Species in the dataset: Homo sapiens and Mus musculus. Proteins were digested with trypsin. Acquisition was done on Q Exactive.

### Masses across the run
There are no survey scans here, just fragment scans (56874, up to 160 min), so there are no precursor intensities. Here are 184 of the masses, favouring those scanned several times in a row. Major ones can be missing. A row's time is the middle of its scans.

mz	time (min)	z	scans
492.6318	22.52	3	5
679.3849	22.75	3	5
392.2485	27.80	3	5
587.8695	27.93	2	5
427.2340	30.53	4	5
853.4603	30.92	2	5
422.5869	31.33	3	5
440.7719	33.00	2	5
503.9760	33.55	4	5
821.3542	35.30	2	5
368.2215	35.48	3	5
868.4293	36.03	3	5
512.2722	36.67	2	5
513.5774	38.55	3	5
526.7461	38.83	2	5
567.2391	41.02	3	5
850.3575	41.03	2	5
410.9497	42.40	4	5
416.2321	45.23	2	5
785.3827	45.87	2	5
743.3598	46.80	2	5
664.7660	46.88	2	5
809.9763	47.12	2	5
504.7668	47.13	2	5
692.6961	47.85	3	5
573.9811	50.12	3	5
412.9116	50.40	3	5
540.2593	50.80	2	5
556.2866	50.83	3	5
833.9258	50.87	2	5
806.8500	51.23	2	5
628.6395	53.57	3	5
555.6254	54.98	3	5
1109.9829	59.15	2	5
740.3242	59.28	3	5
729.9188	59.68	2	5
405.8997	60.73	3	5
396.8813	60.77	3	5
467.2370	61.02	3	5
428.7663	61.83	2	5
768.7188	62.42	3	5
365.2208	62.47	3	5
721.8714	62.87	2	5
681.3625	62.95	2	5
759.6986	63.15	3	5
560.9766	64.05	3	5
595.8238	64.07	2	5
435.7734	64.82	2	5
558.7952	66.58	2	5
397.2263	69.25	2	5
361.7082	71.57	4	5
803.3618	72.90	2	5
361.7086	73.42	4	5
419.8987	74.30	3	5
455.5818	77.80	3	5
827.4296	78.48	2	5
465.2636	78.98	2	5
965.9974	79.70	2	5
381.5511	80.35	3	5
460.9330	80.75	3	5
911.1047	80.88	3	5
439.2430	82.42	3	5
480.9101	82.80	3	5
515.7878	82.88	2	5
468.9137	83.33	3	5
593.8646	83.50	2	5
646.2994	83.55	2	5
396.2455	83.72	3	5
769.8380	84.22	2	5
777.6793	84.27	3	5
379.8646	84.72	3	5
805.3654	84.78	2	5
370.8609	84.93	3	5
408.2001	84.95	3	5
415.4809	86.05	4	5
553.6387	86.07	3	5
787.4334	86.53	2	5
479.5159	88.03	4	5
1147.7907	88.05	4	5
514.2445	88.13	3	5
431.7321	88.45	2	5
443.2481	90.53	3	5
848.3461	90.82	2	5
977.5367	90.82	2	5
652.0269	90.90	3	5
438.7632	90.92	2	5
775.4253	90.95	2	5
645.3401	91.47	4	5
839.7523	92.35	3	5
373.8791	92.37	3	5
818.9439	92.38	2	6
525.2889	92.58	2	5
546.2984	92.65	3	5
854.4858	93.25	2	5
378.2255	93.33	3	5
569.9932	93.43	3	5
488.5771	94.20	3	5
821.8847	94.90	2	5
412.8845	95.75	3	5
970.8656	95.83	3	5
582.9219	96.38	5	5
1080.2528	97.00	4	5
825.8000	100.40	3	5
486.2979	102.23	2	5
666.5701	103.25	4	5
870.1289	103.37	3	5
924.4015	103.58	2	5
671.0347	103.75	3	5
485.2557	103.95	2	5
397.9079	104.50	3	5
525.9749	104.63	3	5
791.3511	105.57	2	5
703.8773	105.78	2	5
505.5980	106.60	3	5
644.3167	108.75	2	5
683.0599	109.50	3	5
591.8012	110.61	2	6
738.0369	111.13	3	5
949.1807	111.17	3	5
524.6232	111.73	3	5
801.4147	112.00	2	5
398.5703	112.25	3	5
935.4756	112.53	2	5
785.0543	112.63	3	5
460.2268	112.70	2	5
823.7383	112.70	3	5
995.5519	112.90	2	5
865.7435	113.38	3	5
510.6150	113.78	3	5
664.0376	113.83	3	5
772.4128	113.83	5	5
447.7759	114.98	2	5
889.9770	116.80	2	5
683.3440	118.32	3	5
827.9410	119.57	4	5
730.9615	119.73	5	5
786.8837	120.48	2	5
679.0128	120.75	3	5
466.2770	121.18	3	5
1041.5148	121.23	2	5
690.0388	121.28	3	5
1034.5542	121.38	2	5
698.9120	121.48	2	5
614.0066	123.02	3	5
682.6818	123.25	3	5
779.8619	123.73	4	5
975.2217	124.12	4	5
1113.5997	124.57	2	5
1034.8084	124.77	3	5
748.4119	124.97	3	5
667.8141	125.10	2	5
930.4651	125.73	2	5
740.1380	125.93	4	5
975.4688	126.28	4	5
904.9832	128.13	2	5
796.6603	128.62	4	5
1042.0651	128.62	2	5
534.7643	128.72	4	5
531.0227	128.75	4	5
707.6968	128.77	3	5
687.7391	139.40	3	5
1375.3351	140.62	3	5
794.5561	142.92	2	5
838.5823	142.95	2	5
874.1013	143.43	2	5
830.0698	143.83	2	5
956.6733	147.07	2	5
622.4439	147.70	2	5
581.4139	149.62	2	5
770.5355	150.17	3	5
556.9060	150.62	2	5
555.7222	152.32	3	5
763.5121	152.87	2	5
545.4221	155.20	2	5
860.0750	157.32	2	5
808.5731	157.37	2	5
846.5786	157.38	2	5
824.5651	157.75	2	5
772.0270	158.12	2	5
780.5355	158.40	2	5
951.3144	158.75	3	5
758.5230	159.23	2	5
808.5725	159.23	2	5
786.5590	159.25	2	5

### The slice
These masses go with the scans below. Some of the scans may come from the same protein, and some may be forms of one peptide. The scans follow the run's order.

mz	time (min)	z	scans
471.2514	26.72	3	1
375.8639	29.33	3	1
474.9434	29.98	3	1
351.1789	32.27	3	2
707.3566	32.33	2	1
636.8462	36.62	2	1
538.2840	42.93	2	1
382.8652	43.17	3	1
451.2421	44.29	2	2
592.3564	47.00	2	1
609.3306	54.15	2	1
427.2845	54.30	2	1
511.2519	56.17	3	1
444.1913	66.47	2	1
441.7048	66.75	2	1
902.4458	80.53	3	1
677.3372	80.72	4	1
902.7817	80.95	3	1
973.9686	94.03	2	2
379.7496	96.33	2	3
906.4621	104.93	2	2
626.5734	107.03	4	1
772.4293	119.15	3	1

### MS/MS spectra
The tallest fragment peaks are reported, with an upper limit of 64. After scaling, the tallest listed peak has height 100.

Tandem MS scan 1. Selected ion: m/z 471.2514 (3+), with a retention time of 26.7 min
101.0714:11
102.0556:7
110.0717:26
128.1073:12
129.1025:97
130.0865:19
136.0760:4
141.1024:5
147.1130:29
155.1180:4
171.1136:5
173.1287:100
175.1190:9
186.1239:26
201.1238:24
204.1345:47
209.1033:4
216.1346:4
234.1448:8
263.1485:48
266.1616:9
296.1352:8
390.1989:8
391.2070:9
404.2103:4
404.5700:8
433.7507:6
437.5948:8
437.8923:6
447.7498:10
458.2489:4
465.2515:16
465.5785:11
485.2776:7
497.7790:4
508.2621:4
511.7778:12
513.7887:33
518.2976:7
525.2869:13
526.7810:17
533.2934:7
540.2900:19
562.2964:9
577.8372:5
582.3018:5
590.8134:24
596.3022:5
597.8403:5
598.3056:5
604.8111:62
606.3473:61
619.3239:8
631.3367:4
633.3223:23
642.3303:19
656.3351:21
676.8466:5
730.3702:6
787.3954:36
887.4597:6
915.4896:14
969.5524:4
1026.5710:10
Peptide: VTSAHKGPDETLR as its M+1 isotope
Estimated confidence: good, 90%
Fragment matches: imm(E) (102.0556) | imm(H) (110.0717) | a(2) (173.1287) | y(1) (175.1190) | y(3)-H2O^2 (186.1239) | b(2) (201.1238) | internal SAH (296.1352) | y(11)^3 (404.2103) | y(12)^3 (437.8923) | y(8)^2 (458.2489) | y(4) (518.2976) | y(9)^2 (526.7810) | y(10)^2 (562.2964) | y(5) (633.3223) | y(12)^2 (656.3351) | y(6) (730.3702) | y(7) (787.3954) | y(8) (915.4896)

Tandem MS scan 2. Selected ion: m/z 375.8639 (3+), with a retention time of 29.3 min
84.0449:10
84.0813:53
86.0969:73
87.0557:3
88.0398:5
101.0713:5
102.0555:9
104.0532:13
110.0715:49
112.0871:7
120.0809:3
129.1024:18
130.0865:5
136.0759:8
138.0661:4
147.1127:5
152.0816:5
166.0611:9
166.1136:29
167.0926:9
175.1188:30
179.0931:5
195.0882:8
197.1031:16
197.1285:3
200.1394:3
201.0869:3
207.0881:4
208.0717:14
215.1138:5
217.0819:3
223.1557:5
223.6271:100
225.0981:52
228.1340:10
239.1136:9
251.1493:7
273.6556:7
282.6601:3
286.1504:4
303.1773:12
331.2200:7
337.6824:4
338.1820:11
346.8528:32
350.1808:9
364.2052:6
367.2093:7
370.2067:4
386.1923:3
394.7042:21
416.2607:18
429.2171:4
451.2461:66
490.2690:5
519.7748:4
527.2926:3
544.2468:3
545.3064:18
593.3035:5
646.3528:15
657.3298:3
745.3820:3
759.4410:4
Peptide: SHLNLDDRR
Estimated confidence: firm, 99%
Fragment matches: imm(L/I) (86.0969) | imm(N) (87.0557) | imm(D) (88.0398) | imm(H) (110.0715) | imm(R-NH3) (112.0871) | y(2)^2 (166.1136) | y(1) (175.1188) | a(2) (197.1031) | internal LN-CO (200.1394) | b(2)-H2O (207.0881) | y(3)-NH3^2 (215.1138) | internal HL-CO (223.1557) | y(3)^2 (223.6271) | b(2) (225.0981) | internal LN (228.1340) | internal HL (251.1493) | y(2) (331.2200) | y(5)^2 (337.6824) | b(3) (338.1820) | y(8)^3 (346.8528) | y(6)-NH3^2 (386.1923) | y(6)^2 (394.7042) | y(3)-NH3 (429.2171) | y(7)^2 (451.2461) | y(8)^2 (519.7748) | y(4)-NH3 (544.2468) | y(5)-NH3 (657.3298)

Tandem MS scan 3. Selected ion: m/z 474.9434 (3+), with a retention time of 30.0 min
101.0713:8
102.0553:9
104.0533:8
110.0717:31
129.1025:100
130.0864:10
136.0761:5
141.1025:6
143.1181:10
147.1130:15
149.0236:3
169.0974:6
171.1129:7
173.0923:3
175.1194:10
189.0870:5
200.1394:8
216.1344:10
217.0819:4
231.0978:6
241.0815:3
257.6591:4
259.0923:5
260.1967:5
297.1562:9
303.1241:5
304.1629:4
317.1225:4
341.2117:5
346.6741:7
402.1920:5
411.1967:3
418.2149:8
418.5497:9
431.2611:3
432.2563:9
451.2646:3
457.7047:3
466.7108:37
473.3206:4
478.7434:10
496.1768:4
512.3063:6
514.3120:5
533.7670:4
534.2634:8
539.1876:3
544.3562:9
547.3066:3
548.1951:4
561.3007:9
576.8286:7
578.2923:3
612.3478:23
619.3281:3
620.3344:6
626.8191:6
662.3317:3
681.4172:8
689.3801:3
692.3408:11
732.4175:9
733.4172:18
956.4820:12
Peptide: AKAESAALHAGLRK
Estimated confidence: firm, 99%
Fragment matches: imm(E) (102.0553) | imm(H) (110.0717) | y(1)-H2O (129.1025) | y(1)-NH3 (130.0864) | y(1) (147.1130) | b(2) (200.1394) | y(6)^2 (341.2117) | y(13)^3 (451.2646) | y(4) (473.3206) | y(10)^2 (512.3063) | y(5) (544.3562) | y(11)^2 (576.8286) | y(12)^2 (612.3478) | y(6) (681.4172)

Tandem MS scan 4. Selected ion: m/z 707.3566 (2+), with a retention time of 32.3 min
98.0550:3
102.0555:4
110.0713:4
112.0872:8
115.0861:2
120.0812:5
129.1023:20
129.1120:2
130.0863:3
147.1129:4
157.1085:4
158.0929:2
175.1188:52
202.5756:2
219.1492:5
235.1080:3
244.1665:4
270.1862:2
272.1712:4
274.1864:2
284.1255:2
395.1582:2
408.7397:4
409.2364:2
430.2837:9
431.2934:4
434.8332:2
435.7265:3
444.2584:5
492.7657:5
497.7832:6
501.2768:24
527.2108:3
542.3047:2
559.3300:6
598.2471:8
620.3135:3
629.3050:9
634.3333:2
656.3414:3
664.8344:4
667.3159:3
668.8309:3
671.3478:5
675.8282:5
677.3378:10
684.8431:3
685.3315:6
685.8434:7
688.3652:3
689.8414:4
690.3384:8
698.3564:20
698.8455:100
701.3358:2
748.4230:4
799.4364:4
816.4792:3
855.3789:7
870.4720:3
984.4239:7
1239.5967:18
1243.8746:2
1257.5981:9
Peptide: [-17.0265]-QATENAKEEVRR
Estimated confidence: firm, 99%
Fragment matches: imm(E) (102.0555) | imm(R-NH3) (112.0872) | imm(R) (129.1120) | y(1)-H2O (157.1085) | y(1)-NH3 (158.0929) | y(1) (175.1188) | b(3) (284.1255) | b(4)-H2O (395.1582) | y(6)^2 (408.7397) | y(3) (430.2837) | y(7)^2 (444.2584) | y(8)-NH3^2 (492.7657) | y(8)^2 (501.2768) | b(5) (527.2108) | y(4)-NH3 (542.3047) | y(4) (559.3300) | b(6) (598.2471) | b(11)^2 (620.3135) | y(5)-NH3 (671.3478) | y(5) (688.3652) | prec-H2O^2 (698.3564) | prec-NH3^2 (698.8455) | y(6)-NH3 (799.4364) | y(6) (816.4792) | b(8) (855.3789) | y(7)-NH3 (870.4720) | b(9) (984.4239) | b(11) (1239.5967)

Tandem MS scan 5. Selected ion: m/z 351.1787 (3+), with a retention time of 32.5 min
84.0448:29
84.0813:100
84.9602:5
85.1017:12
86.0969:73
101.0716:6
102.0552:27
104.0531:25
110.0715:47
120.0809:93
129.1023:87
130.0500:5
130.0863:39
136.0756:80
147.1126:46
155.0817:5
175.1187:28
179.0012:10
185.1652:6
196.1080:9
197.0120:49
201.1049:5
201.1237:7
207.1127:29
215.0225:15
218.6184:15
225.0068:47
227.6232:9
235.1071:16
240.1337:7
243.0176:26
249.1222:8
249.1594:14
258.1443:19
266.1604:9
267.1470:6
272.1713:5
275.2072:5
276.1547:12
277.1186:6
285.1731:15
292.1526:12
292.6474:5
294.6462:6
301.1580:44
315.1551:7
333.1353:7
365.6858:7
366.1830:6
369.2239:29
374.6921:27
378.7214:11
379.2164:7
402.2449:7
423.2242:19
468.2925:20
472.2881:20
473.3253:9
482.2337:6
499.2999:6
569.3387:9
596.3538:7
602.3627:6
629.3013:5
Peptide: HKSEFFEK
Estimated confidence: firm, 99%
Fragment matches: imm(E-H2O) (84.0448) | imm(K-NH3) (84.0813) | imm(E) (102.0552) | imm(H) (110.0715) | imm(F) (120.0809) | y(1)-H2O (129.1023) | y(1)-NH3 (130.0863) | y(1) (147.1126) | y(2)-H2O (258.1443) | b(2) (266.1604) | y(2) (276.1547) | b(5)^2 (315.1551) | y(3) (423.2242) | b(4) (482.2337) | b(5) (629.3013)

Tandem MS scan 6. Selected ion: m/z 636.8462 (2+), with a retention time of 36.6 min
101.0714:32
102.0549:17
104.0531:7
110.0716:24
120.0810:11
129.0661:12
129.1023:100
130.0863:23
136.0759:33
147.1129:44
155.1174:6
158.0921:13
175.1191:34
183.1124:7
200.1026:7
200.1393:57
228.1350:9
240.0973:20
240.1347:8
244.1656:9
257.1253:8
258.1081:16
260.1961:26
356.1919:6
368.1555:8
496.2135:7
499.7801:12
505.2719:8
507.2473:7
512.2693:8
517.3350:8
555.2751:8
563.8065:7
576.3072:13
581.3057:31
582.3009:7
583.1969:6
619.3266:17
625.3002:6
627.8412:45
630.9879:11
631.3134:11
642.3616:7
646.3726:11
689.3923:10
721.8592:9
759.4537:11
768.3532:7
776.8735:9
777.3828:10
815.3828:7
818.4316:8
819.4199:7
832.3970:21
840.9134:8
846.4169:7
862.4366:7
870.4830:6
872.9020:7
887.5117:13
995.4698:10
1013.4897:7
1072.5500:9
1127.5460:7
Peptide: EQQQIEKEIK
Estimated confidence: firm, 99%
Fragment matches: imm(Q) (101.0714) | a(1) (102.0549) | y(1)-H2O (129.1023) | y(1)-NH3 (130.0863) | y(1) (147.1129) | b(2)-H2O (240.0973) | b(2) (258.1081) | y(2) (260.1961) | b(3)-H2O (368.1555) | b(4)-H2O (496.2135) | y(8)-NH3^2 (499.7801) | b(8)^2 (507.2473) | y(4) (517.3350) | b(9)-NH3^2 (555.2751) | y(9)-NH3^2 (563.8065) | prec-H2O^2 (627.8412) | y(5) (646.3726) | y(6) (759.4537) | y(7)-NH3 (870.4830) | y(7) (887.5117) | b(8)-H2O (995.4698) | b(8) (1013.4897)

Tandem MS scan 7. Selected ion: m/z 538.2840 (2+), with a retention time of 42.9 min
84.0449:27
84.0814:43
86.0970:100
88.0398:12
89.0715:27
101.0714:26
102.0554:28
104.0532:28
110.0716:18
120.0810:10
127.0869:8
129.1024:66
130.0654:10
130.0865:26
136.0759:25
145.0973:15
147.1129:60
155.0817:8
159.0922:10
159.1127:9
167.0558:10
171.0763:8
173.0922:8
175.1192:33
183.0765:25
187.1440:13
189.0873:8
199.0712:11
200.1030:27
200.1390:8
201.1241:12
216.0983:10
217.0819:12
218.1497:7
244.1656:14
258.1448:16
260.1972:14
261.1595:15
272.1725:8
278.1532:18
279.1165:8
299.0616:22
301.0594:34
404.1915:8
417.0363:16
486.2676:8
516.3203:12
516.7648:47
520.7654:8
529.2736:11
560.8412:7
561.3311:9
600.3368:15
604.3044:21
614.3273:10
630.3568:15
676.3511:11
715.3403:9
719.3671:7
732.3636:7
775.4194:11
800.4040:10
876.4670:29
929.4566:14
Peptide: AQTVDTEIAK
Estimated confidence: good, 90%
Fragment matches: imm(E-H2O) (84.0449) | imm(K-NH3) (84.0814) | imm(L/I) (86.0970) | imm(D) (88.0398) | imm(Q) (101.0714) | imm(E) (102.0554) | y(1)-H2O (129.1024) | y(1)-NH3 (130.0865) | y(1) (147.1129) | b(2)-NH3 (183.0765) | b(2) (200.1030) | y(2)-H2O (200.1390) | y(2)-NH3 (201.1241) | y(2) (218.1497) | y(6) (676.3511) | y(7) (775.4194) | y(8) (876.4670) | b(9) (929.4566)

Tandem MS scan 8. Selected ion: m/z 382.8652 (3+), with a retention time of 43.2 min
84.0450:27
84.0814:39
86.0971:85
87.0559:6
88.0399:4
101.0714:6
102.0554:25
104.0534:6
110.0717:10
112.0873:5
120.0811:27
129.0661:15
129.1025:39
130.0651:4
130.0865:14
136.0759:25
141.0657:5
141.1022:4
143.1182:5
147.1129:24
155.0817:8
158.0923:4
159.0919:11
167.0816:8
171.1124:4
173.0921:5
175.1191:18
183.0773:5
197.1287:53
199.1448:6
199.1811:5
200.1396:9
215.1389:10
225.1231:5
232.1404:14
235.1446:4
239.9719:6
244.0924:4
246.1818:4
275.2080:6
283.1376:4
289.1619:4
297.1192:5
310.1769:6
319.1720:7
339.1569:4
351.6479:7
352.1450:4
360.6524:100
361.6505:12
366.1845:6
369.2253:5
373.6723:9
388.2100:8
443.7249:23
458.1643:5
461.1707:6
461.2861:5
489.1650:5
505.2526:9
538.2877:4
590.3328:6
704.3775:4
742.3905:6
Peptide: EIEANEWKK
Estimated confidence: firm, 99%
Fragment matches: imm(E-H2O) (84.0450) | imm(K-NH3) (84.0814) | imm(L/I) (86.0971) | imm(N) (87.0559) | a(1) (102.0554) | y(1)-H2O (129.1025) | y(1)-NH3 (130.0865) | y(1) (147.1129) | imm(W) (159.0919) | a(2) (215.1389) | b(2)-H2O (225.1231) | y(2) (275.2080) | y(6)^2 (388.2100) | y(7)-H2O^2 (443.7249) | y(3) (461.2861) | y(4) (590.3328) | y(5) (704.3775)

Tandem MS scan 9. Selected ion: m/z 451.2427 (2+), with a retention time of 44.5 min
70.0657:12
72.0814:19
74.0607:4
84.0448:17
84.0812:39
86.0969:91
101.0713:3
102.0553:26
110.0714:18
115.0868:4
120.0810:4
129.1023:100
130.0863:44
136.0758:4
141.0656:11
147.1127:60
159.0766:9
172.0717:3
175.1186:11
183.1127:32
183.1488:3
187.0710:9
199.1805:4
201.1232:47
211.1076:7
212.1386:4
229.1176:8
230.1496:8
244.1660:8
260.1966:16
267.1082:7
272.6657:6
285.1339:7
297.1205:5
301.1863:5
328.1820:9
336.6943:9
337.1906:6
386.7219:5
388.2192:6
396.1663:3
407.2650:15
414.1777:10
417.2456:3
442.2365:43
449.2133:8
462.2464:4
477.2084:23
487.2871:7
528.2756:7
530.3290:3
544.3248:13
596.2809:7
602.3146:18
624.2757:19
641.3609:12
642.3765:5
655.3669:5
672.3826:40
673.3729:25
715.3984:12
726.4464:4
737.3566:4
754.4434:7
Peptide: EVEHFLK
Estimated confidence: firm, 99%
Fragment matches: imm(V) (72.0814) | imm(E-H2O) (84.0448) | imm(K-NH3) (84.0812) | imm(L/I) (86.0969) | a(1) (102.0553) | imm(H) (110.0714) | imm(F) (120.0810) | y(1)-H2O (129.1023) | y(1)-NH3 (130.0863) | y(1) (147.1127) | a(2) (201.1232) | b(2)-H2O (211.1076) | b(2) (229.1176) | y(2) (260.1966) | internal EH (267.1082) | y(4)^2 (272.6657) | internal HF (285.1339) | y(5)-H2O^2 (328.1820) | y(5)^2 (337.1906) | y(6)^2 (386.7219) | internal EHF-H2O (396.1663) | y(3) (407.2650) | internal EHF (414.1777) | prec-H2O^2 (442.2365) | b(4)-H2O (477.2084) | y(4) (544.3248) | b(5)-H2O (624.2757) | y(5) (673.3729) | b(6)-H2O (737.3566)

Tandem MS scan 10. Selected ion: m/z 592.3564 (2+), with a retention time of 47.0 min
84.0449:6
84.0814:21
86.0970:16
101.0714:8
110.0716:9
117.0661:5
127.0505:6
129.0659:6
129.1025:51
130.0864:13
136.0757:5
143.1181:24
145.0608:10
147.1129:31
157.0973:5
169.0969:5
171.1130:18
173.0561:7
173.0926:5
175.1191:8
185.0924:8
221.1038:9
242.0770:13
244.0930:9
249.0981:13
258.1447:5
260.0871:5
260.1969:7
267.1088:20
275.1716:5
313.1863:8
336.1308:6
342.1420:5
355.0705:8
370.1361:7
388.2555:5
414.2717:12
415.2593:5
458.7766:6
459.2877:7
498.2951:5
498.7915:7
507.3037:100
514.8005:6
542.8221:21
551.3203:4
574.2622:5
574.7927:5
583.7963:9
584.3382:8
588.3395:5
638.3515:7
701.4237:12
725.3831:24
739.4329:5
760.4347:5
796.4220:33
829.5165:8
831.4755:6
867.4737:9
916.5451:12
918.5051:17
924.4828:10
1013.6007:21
Peptide: VAPSKLEALQK
Estimated confidence: firm, 99%
Fragment matches: imm(E-H2O) (84.0449) | imm(K-NH3) (84.0814) | imm(L/I) (86.0970) | imm(Q) (101.0714) | y(1)-H2O (129.1025) | y(1)-NH3 (130.0864) | a(2) (143.1181) | y(1) (147.1129) | internal PS-CO (157.0973) | internal AP (169.0969) | b(2) (171.1130) | internal PS (185.0924) | y(2)-NH3 (258.1447) | y(2) (275.1716) | internal PSK (313.1863) | y(3) (388.2555) | y(7)^2 (415.2593) | y(8)^2 (458.7766) | y(9)-H2O^2 (498.2951) | y(9)-NH3^2 (498.7915) | y(9)^2 (507.3037) | y(10)^2 (542.8221) | y(5) (588.3395) | y(6) (701.4237) | y(7) (829.5165) | y(8) (916.5451) | y(9) (1013.6007)
Probably mixed in: GSDGAASSYQLK [z=2] - b(2) (145.0608) | b(3) (260.0871) | y(2) (260.1969) | y(4) (551.3203) | y(5) (638.3515) | y(6) (725.3831) | y(7) (796.4220) | y(9) (924.4828)

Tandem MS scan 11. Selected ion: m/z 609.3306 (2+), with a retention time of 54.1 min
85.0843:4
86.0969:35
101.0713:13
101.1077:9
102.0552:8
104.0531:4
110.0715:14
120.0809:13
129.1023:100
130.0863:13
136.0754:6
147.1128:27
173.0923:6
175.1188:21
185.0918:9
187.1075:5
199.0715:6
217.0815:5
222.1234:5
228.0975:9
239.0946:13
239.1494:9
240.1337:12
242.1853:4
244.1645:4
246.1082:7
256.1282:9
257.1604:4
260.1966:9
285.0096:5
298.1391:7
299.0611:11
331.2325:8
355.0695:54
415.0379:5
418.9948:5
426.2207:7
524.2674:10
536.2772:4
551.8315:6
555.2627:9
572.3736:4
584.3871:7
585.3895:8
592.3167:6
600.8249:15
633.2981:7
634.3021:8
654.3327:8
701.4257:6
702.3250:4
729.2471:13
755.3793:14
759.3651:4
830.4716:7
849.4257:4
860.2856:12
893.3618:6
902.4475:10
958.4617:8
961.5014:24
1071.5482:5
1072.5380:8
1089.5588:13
Peptide: KQMEELQALK
Estimated confidence: firm, 99%
Fragment matches: imm(L/I) (86.0969) | imm(Q) (101.0713) | a(1) (101.1077) | imm(E) (102.0552) | imm(M) (104.0531) | y(1)-H2O (129.1023) | y(1)-NH3 (130.0863) | y(1) (147.1128) | b(2)-H2O (239.1494) | b(2)-NH3 (240.1337) | y(2)-H2O (242.1853) | b(2) (257.1604) | y(2) (260.1966) | y(3) (331.2325) | b(9)^2 (536.2772) | y(5) (572.3736) | y(6) (701.4257) | b(6) (759.3651) | b(8) (958.4617) | y(8) (961.5014) | b(9) (1071.5482) | y(9)-NH3 (1072.5380) | y(9) (1089.5588)
Probably mixed in: ESVFTVEGGHR [z=2] - y(1) (175.1188) | b(2) (217.0815) | y(4) (426.2207) | y(5) (555.2627) | y(6) (654.3327) | y(7) (755.3793) | y(8) (902.4475)

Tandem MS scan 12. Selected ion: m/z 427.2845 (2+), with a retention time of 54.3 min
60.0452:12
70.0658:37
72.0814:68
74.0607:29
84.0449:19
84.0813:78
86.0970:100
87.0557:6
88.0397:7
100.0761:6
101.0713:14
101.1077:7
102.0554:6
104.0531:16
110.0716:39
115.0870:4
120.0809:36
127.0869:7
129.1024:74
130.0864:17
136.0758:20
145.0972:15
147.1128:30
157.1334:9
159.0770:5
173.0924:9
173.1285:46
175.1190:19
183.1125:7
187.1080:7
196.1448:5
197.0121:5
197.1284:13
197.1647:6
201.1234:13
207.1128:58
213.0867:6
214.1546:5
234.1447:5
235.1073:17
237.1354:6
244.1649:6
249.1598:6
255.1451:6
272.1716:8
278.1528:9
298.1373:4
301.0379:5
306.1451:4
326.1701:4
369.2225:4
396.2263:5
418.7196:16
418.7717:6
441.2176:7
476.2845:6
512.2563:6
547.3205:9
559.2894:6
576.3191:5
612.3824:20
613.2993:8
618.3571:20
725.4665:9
Peptide: KLNLIPR
Estimated confidence: firm, 98%
Fragment matches: imm(P) (70.0658) | imm(K-NH3) (84.0813) | imm(L/I) (86.0970) | imm(N) (87.0557) | a(1) (101.1077) | y(1) (175.1190) | y(2)-NH3 (255.1451) | y(2) (272.1716) | prec-NH3^2 (418.7717) | y(5) (612.3824) | y(6) (725.4665)

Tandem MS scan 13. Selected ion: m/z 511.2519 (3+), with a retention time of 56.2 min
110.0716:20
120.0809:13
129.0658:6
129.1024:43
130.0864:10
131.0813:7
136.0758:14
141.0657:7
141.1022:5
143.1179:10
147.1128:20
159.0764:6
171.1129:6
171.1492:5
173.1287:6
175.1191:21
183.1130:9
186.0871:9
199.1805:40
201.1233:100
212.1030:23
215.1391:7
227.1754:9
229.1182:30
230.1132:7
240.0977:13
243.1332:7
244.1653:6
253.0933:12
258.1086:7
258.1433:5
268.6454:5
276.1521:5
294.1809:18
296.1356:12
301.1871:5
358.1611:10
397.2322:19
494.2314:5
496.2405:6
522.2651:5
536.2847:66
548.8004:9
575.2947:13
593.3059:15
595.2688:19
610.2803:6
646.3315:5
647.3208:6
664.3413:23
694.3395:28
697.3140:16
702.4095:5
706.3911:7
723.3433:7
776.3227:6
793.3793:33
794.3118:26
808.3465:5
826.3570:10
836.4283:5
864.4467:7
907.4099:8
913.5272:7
Peptide: TGHPTVLESNSDFK
Estimated confidence: firm, 99%
Fragment matches: imm(H) (110.0716) | imm(F) (120.0809) | y(1)-H2O (129.1024) | y(1)-NH3 (130.0864) | a(2) (131.0813) | b(2)-H2O (141.0657) | y(1) (147.1128) | b(2) (159.0764) | y(2) (294.1809) | b(3) (296.1356) | b(5) (494.2314) | y(4) (496.2405) | b(6)-H2O (575.2947) | b(6) (593.3059) | y(5) (610.2803) | y(6) (697.3140) | b(7) (706.3911) | y(7)-H2O (808.3465) | y(7) (826.3570)
Probably mixed in: DLEQPTYR [z=2] - y(1) (175.1191) | b(2) (229.1182) | b(3) (358.1611) | y(4) (536.2847) | y(5) (664.3413) | y(6) (793.3793)

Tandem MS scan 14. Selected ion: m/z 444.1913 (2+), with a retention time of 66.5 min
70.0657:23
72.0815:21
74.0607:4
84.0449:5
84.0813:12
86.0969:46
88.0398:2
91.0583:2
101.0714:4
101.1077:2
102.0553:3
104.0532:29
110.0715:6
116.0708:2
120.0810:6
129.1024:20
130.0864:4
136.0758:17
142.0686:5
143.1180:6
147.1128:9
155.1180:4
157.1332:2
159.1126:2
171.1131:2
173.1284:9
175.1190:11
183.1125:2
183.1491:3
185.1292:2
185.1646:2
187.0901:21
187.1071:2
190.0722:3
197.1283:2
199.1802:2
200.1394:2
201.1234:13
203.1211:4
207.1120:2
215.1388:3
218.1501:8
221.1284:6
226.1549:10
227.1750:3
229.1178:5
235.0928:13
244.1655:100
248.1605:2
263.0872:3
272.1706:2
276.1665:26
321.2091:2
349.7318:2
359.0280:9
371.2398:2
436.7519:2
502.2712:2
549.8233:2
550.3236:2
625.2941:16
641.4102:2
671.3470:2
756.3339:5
Peptide: MMSFDTR
Estimated confidence: good, 95%
Fragment matches: imm(T) (74.0607) | imm(D) (88.0398) | imm(M) (104.0532) | imm(F) (120.0810) | y(1) (175.1190) | a(2) (235.0928) | b(2) (263.0872) | y(2) (276.1665) | y(5) (625.2941) | y(6) (756.3339)

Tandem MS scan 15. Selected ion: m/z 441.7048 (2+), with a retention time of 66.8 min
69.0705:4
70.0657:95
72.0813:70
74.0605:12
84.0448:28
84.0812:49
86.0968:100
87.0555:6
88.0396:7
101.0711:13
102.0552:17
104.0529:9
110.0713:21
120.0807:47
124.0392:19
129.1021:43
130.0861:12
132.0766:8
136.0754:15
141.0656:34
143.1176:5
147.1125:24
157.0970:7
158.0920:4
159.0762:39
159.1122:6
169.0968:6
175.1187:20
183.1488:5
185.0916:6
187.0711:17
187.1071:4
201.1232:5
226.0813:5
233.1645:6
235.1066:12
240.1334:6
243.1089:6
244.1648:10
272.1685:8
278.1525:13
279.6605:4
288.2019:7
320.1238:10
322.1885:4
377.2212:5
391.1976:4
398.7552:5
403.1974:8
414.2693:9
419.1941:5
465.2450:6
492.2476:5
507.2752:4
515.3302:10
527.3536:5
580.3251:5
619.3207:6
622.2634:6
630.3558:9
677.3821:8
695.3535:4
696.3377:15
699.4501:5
Peptide: GEGFDVMK
Estimated confidence: firm, 99%
Fragment matches: imm(V) (72.0813) | imm(E-H2O) (84.0448) | imm(K-NH3) (84.0812) | imm(D) (88.0396) | imm(E) (102.0552) | imm(M) (104.0529) | imm(F) (120.0807) | y(1)-H2O (129.1021) | y(1)-NH3 (130.0861) | y(1) (147.1125) | a(2) (159.0762) | b(2) (187.0711) | b(3)-H2O (226.0813) | y(2) (278.1525) | internal GFD (320.1238) | y(3) (377.2212) | internal GFDV (419.1941) | y(4) (492.2476) | y(6) (696.3377)

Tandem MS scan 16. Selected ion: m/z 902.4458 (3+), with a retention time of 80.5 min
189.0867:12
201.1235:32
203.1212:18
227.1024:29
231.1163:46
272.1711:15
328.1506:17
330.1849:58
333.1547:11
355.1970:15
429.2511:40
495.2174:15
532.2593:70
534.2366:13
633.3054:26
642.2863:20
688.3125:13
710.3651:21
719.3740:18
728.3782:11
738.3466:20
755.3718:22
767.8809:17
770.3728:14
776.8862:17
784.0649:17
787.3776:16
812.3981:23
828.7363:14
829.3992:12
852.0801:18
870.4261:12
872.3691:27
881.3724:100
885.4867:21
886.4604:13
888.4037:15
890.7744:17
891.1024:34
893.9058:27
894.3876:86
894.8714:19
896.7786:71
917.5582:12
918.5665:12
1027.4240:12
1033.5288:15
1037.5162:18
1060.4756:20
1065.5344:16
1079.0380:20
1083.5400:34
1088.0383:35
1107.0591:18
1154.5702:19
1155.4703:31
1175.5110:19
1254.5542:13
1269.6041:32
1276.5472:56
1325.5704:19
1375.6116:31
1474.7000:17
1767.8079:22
Peptide: EVEHFLKAEPEKNGEVVHTPETSV
Estimated confidence: good, 90%
Fragment matches: a(2) (201.1235) | internal TPE (328.1506) | internal PEK (355.1970) | b(4) (495.2174) | y(5) (532.2593) | y(6) (633.3054) | b(5) (642.2863) | b(12)-H2O^2 (710.3651) | b(12)^2 (719.3740) | b(6) (755.3718) | b(13)-NH3^2 (767.8809) | y(7) (770.3728) | prec-NH3^3 (896.7786) | b(9)-H2O (1065.5344) | b(19)-NH3^2 (1079.0380) | b(9) (1083.5400) | y(11) (1154.5702)

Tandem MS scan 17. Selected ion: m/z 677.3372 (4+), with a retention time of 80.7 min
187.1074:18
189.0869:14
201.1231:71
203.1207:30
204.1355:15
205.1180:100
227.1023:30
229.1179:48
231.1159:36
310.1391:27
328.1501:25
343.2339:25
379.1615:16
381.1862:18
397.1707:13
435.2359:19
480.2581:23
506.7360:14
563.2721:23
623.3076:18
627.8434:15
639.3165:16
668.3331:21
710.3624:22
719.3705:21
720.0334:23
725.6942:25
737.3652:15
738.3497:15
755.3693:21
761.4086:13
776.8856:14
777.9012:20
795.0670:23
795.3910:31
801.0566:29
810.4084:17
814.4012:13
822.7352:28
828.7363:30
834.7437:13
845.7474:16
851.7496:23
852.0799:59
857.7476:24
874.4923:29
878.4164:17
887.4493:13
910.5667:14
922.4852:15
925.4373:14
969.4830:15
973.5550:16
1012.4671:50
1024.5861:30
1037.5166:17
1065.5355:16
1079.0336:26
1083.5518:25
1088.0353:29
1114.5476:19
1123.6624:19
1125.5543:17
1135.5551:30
Peptide: EVEHFLKAEPEKN[+0.9840]GEVVHTPETSV
Estimated confidence: speculative, 35%
Runners-up: other (fair, 65%)
Fragment matches: y(2)-H2O (187.1074) | a(2) (201.1231) | y(2) (205.1180) | b(2) (229.1179) | internal TPE-H2O (310.1391) | internal TPE (328.1501) | internal VHTP (435.2359) | b(12)-H2O^2 (710.3624) | b(12)^2 (719.3705) | b(19)^3 (725.6942) | b(6)-H2O (737.3652) | b(6) (755.3693) | b(13)^2 (776.8856) | b(21)^3 (801.0566) | b(22)^3 (834.7437) | b(18)^2 (1037.5166) | b(9)-H2O (1065.5355) | b(19)-H2O^2 (1079.0336) | b(9) (1083.5518) | b(19)^2 (1088.0353)

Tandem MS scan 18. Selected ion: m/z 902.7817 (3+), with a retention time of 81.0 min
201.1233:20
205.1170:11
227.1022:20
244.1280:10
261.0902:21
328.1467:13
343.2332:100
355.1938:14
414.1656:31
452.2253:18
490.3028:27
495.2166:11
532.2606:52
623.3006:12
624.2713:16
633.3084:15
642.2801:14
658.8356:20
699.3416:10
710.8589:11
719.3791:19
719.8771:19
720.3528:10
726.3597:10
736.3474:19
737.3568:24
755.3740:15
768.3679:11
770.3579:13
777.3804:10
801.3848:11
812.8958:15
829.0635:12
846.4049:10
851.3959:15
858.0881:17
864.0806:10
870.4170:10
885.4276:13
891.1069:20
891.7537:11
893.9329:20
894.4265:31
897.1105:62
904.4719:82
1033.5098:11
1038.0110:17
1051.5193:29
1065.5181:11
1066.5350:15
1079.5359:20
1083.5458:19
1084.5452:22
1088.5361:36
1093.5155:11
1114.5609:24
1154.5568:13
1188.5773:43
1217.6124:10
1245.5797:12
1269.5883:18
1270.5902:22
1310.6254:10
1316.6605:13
Against scan 16, this peptide measures about 1.01 Da heavier. The peaks in common include scan 16's b(5), b(6), b(9), b(12)^2, y(5), y(6), y(7) and y(11).
Peptide: EVEHFLKAEPEKN[+0.9840]GEVVHTPETSV
Estimated confidence: good, 85%
Runners-up: other (speculative, 15%)
Fragment matches: a(2) (201.1233) | y(2) (205.1170) | internal TPE (328.1467) | internal PEK (355.1938) | b(4) (495.2166) | y(5) (532.2606) | b(5)-H2O (624.2713) | y(6) (633.3084) | b(5) (642.2801) | y(13)^2 (699.3416) | b(12)-NH3^2 (710.8589) | b(12)^2 (719.3791) | b(12)^2 iso1 (719.8771) | b(6)-H2O (737.3568) | b(6) (755.3740) | b(13)-NH3^2 (768.3679) | y(7) (770.3579) | prec-NH3^3 (897.1105) | b(9)-H2O (1065.5181) | b(9)-NH3 (1066.5350) | y(10)-H2O (1079.5359) | b(9) (1083.5458) | b(9) iso1 (1084.5452) | y(11) (1154.5568) | y(12) (1269.5883) | y(12) iso1 (1270.5902)

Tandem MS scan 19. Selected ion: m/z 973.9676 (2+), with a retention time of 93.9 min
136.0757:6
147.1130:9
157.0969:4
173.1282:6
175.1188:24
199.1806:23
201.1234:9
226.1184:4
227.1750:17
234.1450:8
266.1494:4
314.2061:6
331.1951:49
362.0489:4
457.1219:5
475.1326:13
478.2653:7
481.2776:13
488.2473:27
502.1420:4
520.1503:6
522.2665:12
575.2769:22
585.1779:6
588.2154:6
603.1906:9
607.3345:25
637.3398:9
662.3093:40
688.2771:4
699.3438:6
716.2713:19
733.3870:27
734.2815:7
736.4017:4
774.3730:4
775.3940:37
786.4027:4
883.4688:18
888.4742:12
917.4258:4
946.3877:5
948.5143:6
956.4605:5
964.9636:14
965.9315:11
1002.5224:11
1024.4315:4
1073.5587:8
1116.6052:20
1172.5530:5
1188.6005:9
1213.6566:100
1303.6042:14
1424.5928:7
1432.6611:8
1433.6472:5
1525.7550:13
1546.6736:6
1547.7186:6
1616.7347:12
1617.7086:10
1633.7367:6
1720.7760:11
Peptide: LLSSNEDDANILSSPTDR
Estimated confidence: firm, 99%
Fragment matches: y(1) (175.1188) | a(2) (199.1806) | b(2) (227.1750) | b(3) (314.2061) | y(4) (488.2473) | y(5) (575.2769) | y(6) (662.3093) | y(7) (775.3940) | y(8) (888.4742) | y(17)^2 (917.4258) | prec-H2O^2 (964.9636) | y(9) (1002.5224) | y(10) (1073.5587) | b(11) (1172.5530) | y(11) (1188.6005) | y(12) (1303.6042) | y(13) (1432.6611) | y(14) (1546.6736) | y(15) (1633.7367) | y(16) (1720.7760)

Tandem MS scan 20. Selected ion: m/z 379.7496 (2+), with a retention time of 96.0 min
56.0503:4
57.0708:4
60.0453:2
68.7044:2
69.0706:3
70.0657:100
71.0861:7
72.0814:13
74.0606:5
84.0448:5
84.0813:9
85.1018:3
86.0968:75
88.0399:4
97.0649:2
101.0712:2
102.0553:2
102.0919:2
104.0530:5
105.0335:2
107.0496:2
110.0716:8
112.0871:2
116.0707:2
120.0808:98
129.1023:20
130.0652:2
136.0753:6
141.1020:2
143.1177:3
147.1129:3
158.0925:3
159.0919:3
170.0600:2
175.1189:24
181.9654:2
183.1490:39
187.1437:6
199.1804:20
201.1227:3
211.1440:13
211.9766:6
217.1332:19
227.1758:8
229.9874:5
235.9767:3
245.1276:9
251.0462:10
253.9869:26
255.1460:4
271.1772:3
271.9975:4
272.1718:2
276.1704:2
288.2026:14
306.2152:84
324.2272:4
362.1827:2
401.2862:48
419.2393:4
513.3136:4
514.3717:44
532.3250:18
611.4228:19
Peptide: AATIILR as its M+1 isotope
Estimated confidence: speculative, 25%
Runners-up: other (fair, 75%)
Fragment matches: imm(T) (74.0606) | imm(L/I) (86.0968) | imm(R-NH3) (112.0871) | y(1)-NH3 (158.0925) | y(1) (175.1189) | y(2)-NH3 (271.1772) | y(2) (288.2026) | y(3) (401.2862) | y(4) (514.3717)

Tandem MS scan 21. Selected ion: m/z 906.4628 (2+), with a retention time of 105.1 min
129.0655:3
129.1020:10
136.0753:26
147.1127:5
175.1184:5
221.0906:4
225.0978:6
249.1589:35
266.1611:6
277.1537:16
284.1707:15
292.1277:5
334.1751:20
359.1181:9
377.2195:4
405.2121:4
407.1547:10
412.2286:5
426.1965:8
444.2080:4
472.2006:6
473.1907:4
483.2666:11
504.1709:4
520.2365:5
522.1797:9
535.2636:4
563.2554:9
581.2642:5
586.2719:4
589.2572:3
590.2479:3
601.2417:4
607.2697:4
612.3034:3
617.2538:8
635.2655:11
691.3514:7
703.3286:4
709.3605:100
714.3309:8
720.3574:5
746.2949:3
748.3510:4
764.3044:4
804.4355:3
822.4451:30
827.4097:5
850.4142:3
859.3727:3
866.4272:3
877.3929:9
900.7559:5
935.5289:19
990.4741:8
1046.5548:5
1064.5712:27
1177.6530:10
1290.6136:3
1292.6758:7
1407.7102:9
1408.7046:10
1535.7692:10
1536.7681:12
Peptide: IYGADDIELLPEAQHK
Estimated confidence: firm, 99%
Fragment matches: internal GA (129.0655) | y(1)-H2O (129.1020) | imm(Y) (136.0753) | y(1) (147.1127) | internal YG (221.0906) | a(2) (249.1589) | y(2)-H2O (266.1611) | b(2) (277.1537) | y(2) (284.1707) | internal YGA (292.1277) | b(3) (334.1751) | internal GADD (359.1181) | a(4) (377.2195) | b(4) (405.2121) | internal YGAD (407.1547) | y(3) (412.2286) | internal PEAQ (426.1965) | y(4) (483.2666) | b(5) (520.2365) | internal PEAQH (563.2554) | a(6) (607.2697) | y(5) (612.3034) | b(6)-H2O (617.2538) | b(6) (635.2655) | y(6)-H2O (691.3514) | y(6) (709.3605) | a(7) (720.3574) | b(7) (748.3510) | y(7)-H2O (804.4355) | y(7) (822.4451) | b(8)-H2O (859.3727) | b(8) (877.3929) | y(8) (935.5289) | b(9) (990.4741) | y(9)-H2O (1046.5548) | y(9) (1064.5712) | y(10) (1177.6530) | y(11) (1292.6758) | y(12) (1407.7102) | y(12) iso1 (1408.7046) | y(14) (1535.7692) | y(14) iso1 (1536.7681)

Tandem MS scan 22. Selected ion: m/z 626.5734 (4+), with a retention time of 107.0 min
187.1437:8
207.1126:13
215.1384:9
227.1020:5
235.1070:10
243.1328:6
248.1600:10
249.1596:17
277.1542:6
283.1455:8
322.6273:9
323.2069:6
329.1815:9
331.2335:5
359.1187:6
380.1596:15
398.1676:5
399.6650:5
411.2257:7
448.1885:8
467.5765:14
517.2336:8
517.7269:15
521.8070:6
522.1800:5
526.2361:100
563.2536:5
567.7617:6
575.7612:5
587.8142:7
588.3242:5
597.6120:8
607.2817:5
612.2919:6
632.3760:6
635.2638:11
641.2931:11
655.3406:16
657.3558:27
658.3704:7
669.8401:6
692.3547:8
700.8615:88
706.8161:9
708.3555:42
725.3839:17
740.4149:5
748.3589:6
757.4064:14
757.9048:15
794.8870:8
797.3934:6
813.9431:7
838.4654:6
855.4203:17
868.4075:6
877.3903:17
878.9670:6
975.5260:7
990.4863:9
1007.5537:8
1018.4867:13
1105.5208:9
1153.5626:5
Against scan 21, this peptide measures about 691.35 Da heavier. The peaks in common include scan 21's b(2), b(6), b(7), b(8) and b(9). Moved by the same mass: that scan's y(1) to 838.4654 (y(7) here), y(2) to 975.5260 (y(8) here).
Peptide: IYGADDIELLPEAQHKAEVYTK
Estimated confidence: firm, 99%
Fragment matches: y(2) (248.1600) | a(2) (249.1596) | b(2) (277.1542) | internal KAE (329.1815) | internal GADD (359.1187) | y(3) (411.2257) | y(12)^3 (467.5765) | internal PEAQH (563.2536) | y(10)^2 (587.8142) | b(6) (635.2638) | y(6)-H2O (692.3547) | y(12)^2 (700.8615) | b(7) (748.3589) | y(13)^2 (757.4064) | y(13)^2 iso1 (757.9048) | y(21)^3 (797.3934) | y(14)^2 (813.9431) | y(7) (838.4654) | b(8) (877.3903) | y(8) (975.5260) | b(9) (990.4863)

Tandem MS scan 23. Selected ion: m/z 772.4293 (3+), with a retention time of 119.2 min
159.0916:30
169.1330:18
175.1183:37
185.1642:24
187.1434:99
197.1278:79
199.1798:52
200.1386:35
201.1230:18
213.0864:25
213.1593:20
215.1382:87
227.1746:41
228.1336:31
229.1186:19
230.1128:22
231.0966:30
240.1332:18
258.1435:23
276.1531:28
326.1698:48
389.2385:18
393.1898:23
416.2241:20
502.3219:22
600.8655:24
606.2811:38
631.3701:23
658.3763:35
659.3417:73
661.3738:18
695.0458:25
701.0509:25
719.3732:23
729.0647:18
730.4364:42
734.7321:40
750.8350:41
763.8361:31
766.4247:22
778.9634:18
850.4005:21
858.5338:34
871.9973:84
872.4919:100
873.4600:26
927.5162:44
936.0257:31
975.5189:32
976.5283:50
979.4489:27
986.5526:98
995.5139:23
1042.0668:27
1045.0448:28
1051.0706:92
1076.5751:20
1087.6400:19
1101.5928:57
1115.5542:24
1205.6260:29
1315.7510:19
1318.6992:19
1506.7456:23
Peptide: LTETQGELKDLTQKVELLEK
Estimated confidence: firm, 99%
Fragment matches: a(2) (187.1434) | b(2)-H2O (197.1278) | internal LL-CO (199.1798) | internal DL-CO (201.1230) | internal TE-H2O (213.0864) | b(2) (215.1382) | internal LL (227.1746) | internal DL (229.1186) | internal TQ (230.1128) | internal TE (231.0966) | y(2)-H2O (258.1435) | y(2) (276.1531) | b(3)-H2O (326.1698) | y(3) (389.2385) | y(4) (502.3219) | y(10)^2 (600.8655) | y(5) (631.3701) | y(11)^2 (658.3763) | y(18)^3 (701.0509) | y(6) (730.4364) | y(19)^3 (734.7321) | prec-H2O^3 (766.4247) | y(13)^2 (778.9634) | y(7) (858.5338) | y(15)^2 (871.9973) | y(15)^2 iso1 (872.4919) | y(16)-NH3^2 (927.5162) | y(16)^2 (936.0257) | y(17)^2 (986.5526) | y(18)-H2O^2 (1042.0668) | y(18)^2 (1051.0706) | b(19)-NH3^2 (1076.5751) | y(9) (1087.6400) | y(19)^2 (1101.5928) | b(10) (1115.5542) | y(11) (1315.7510)

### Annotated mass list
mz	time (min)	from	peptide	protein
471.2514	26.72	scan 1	VTSAHKGPDETLR as its M+1 isotope	PAICS
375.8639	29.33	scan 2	SHLNLDDRR	NOL9
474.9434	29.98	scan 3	AKAESAALHAGLRK	TACC1
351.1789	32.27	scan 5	HKSEFFEK	ARMT1
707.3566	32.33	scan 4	[-17.0265]-QATENAKEEVRR	EEF1G
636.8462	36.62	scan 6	EQQQIEKEIK	SMC1A
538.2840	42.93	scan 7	AQTVDTEIAK	PPP4R1
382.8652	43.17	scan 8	EIEANEWKK	TACC1
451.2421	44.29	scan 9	EVEHFLK	SLC16A3 (or a close relative)
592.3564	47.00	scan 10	VAPSKLEALQK	NELFB
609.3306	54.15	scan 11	KQMEELQALK	KNSTRN
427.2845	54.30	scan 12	KLNLIPR	VPS33B
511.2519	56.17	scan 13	TGHPTVLESNSDFK	CCP110
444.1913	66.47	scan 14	MMSFDTR	GNA13
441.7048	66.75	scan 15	GEGFDVMK	DRG2
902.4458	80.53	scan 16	EVEHFLKAEPEKNGEVVHTPETSV	SLC16A3
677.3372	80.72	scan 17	EVEHFLKAEPEKN[+0.9840]GEVVHTPETSV (only a guess)	SLC16A3, if the peptide is right
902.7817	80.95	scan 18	EVEHFLKAEPEKN[+0.9840]GEVVHTPETSV	SLC16A3
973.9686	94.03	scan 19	LLSSNEDDANILSSPTDR	MED24
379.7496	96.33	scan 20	AATIILR as its M+1 isotope (only a guess)	-
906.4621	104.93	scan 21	IYGADDIELLPEAQHK	MTHFD1
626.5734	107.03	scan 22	IYGADDIELLPEAQHKAEVYTK	MTHFD1
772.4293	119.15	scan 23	LTETQGELKDLTQKVELLEK	KNSTRN

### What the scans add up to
- Scans 3 and 8: 2 peptides of Transforming acidic coiled-coil-containing protein 1 (TACC1, O75410). These scans cover residues 618-626 and 755-768 of its 805 residues.
- Scans 9, 16 and 18: 2 peptides of Monocarboxylate transporter 4 (SLC16A3, O15427). These scans cover residues 442-465 of its 465 residues. 1 of the peptides could also come from a close relative. Scan 17 may belong here too.
- Scans 11 and 23: 2 peptides of Small kinetochore-associated protein (KNSTRN, Q9Y448). These scans cover residues 193-212 and 268-277 of its 316 residues.
- Scans 21 and 22: 2 peptides of C-1-tetrahydrofolate synthase, cytoplasmic (MTHFD1, P11586). These scans cover residues 833-854 of its 935 residues.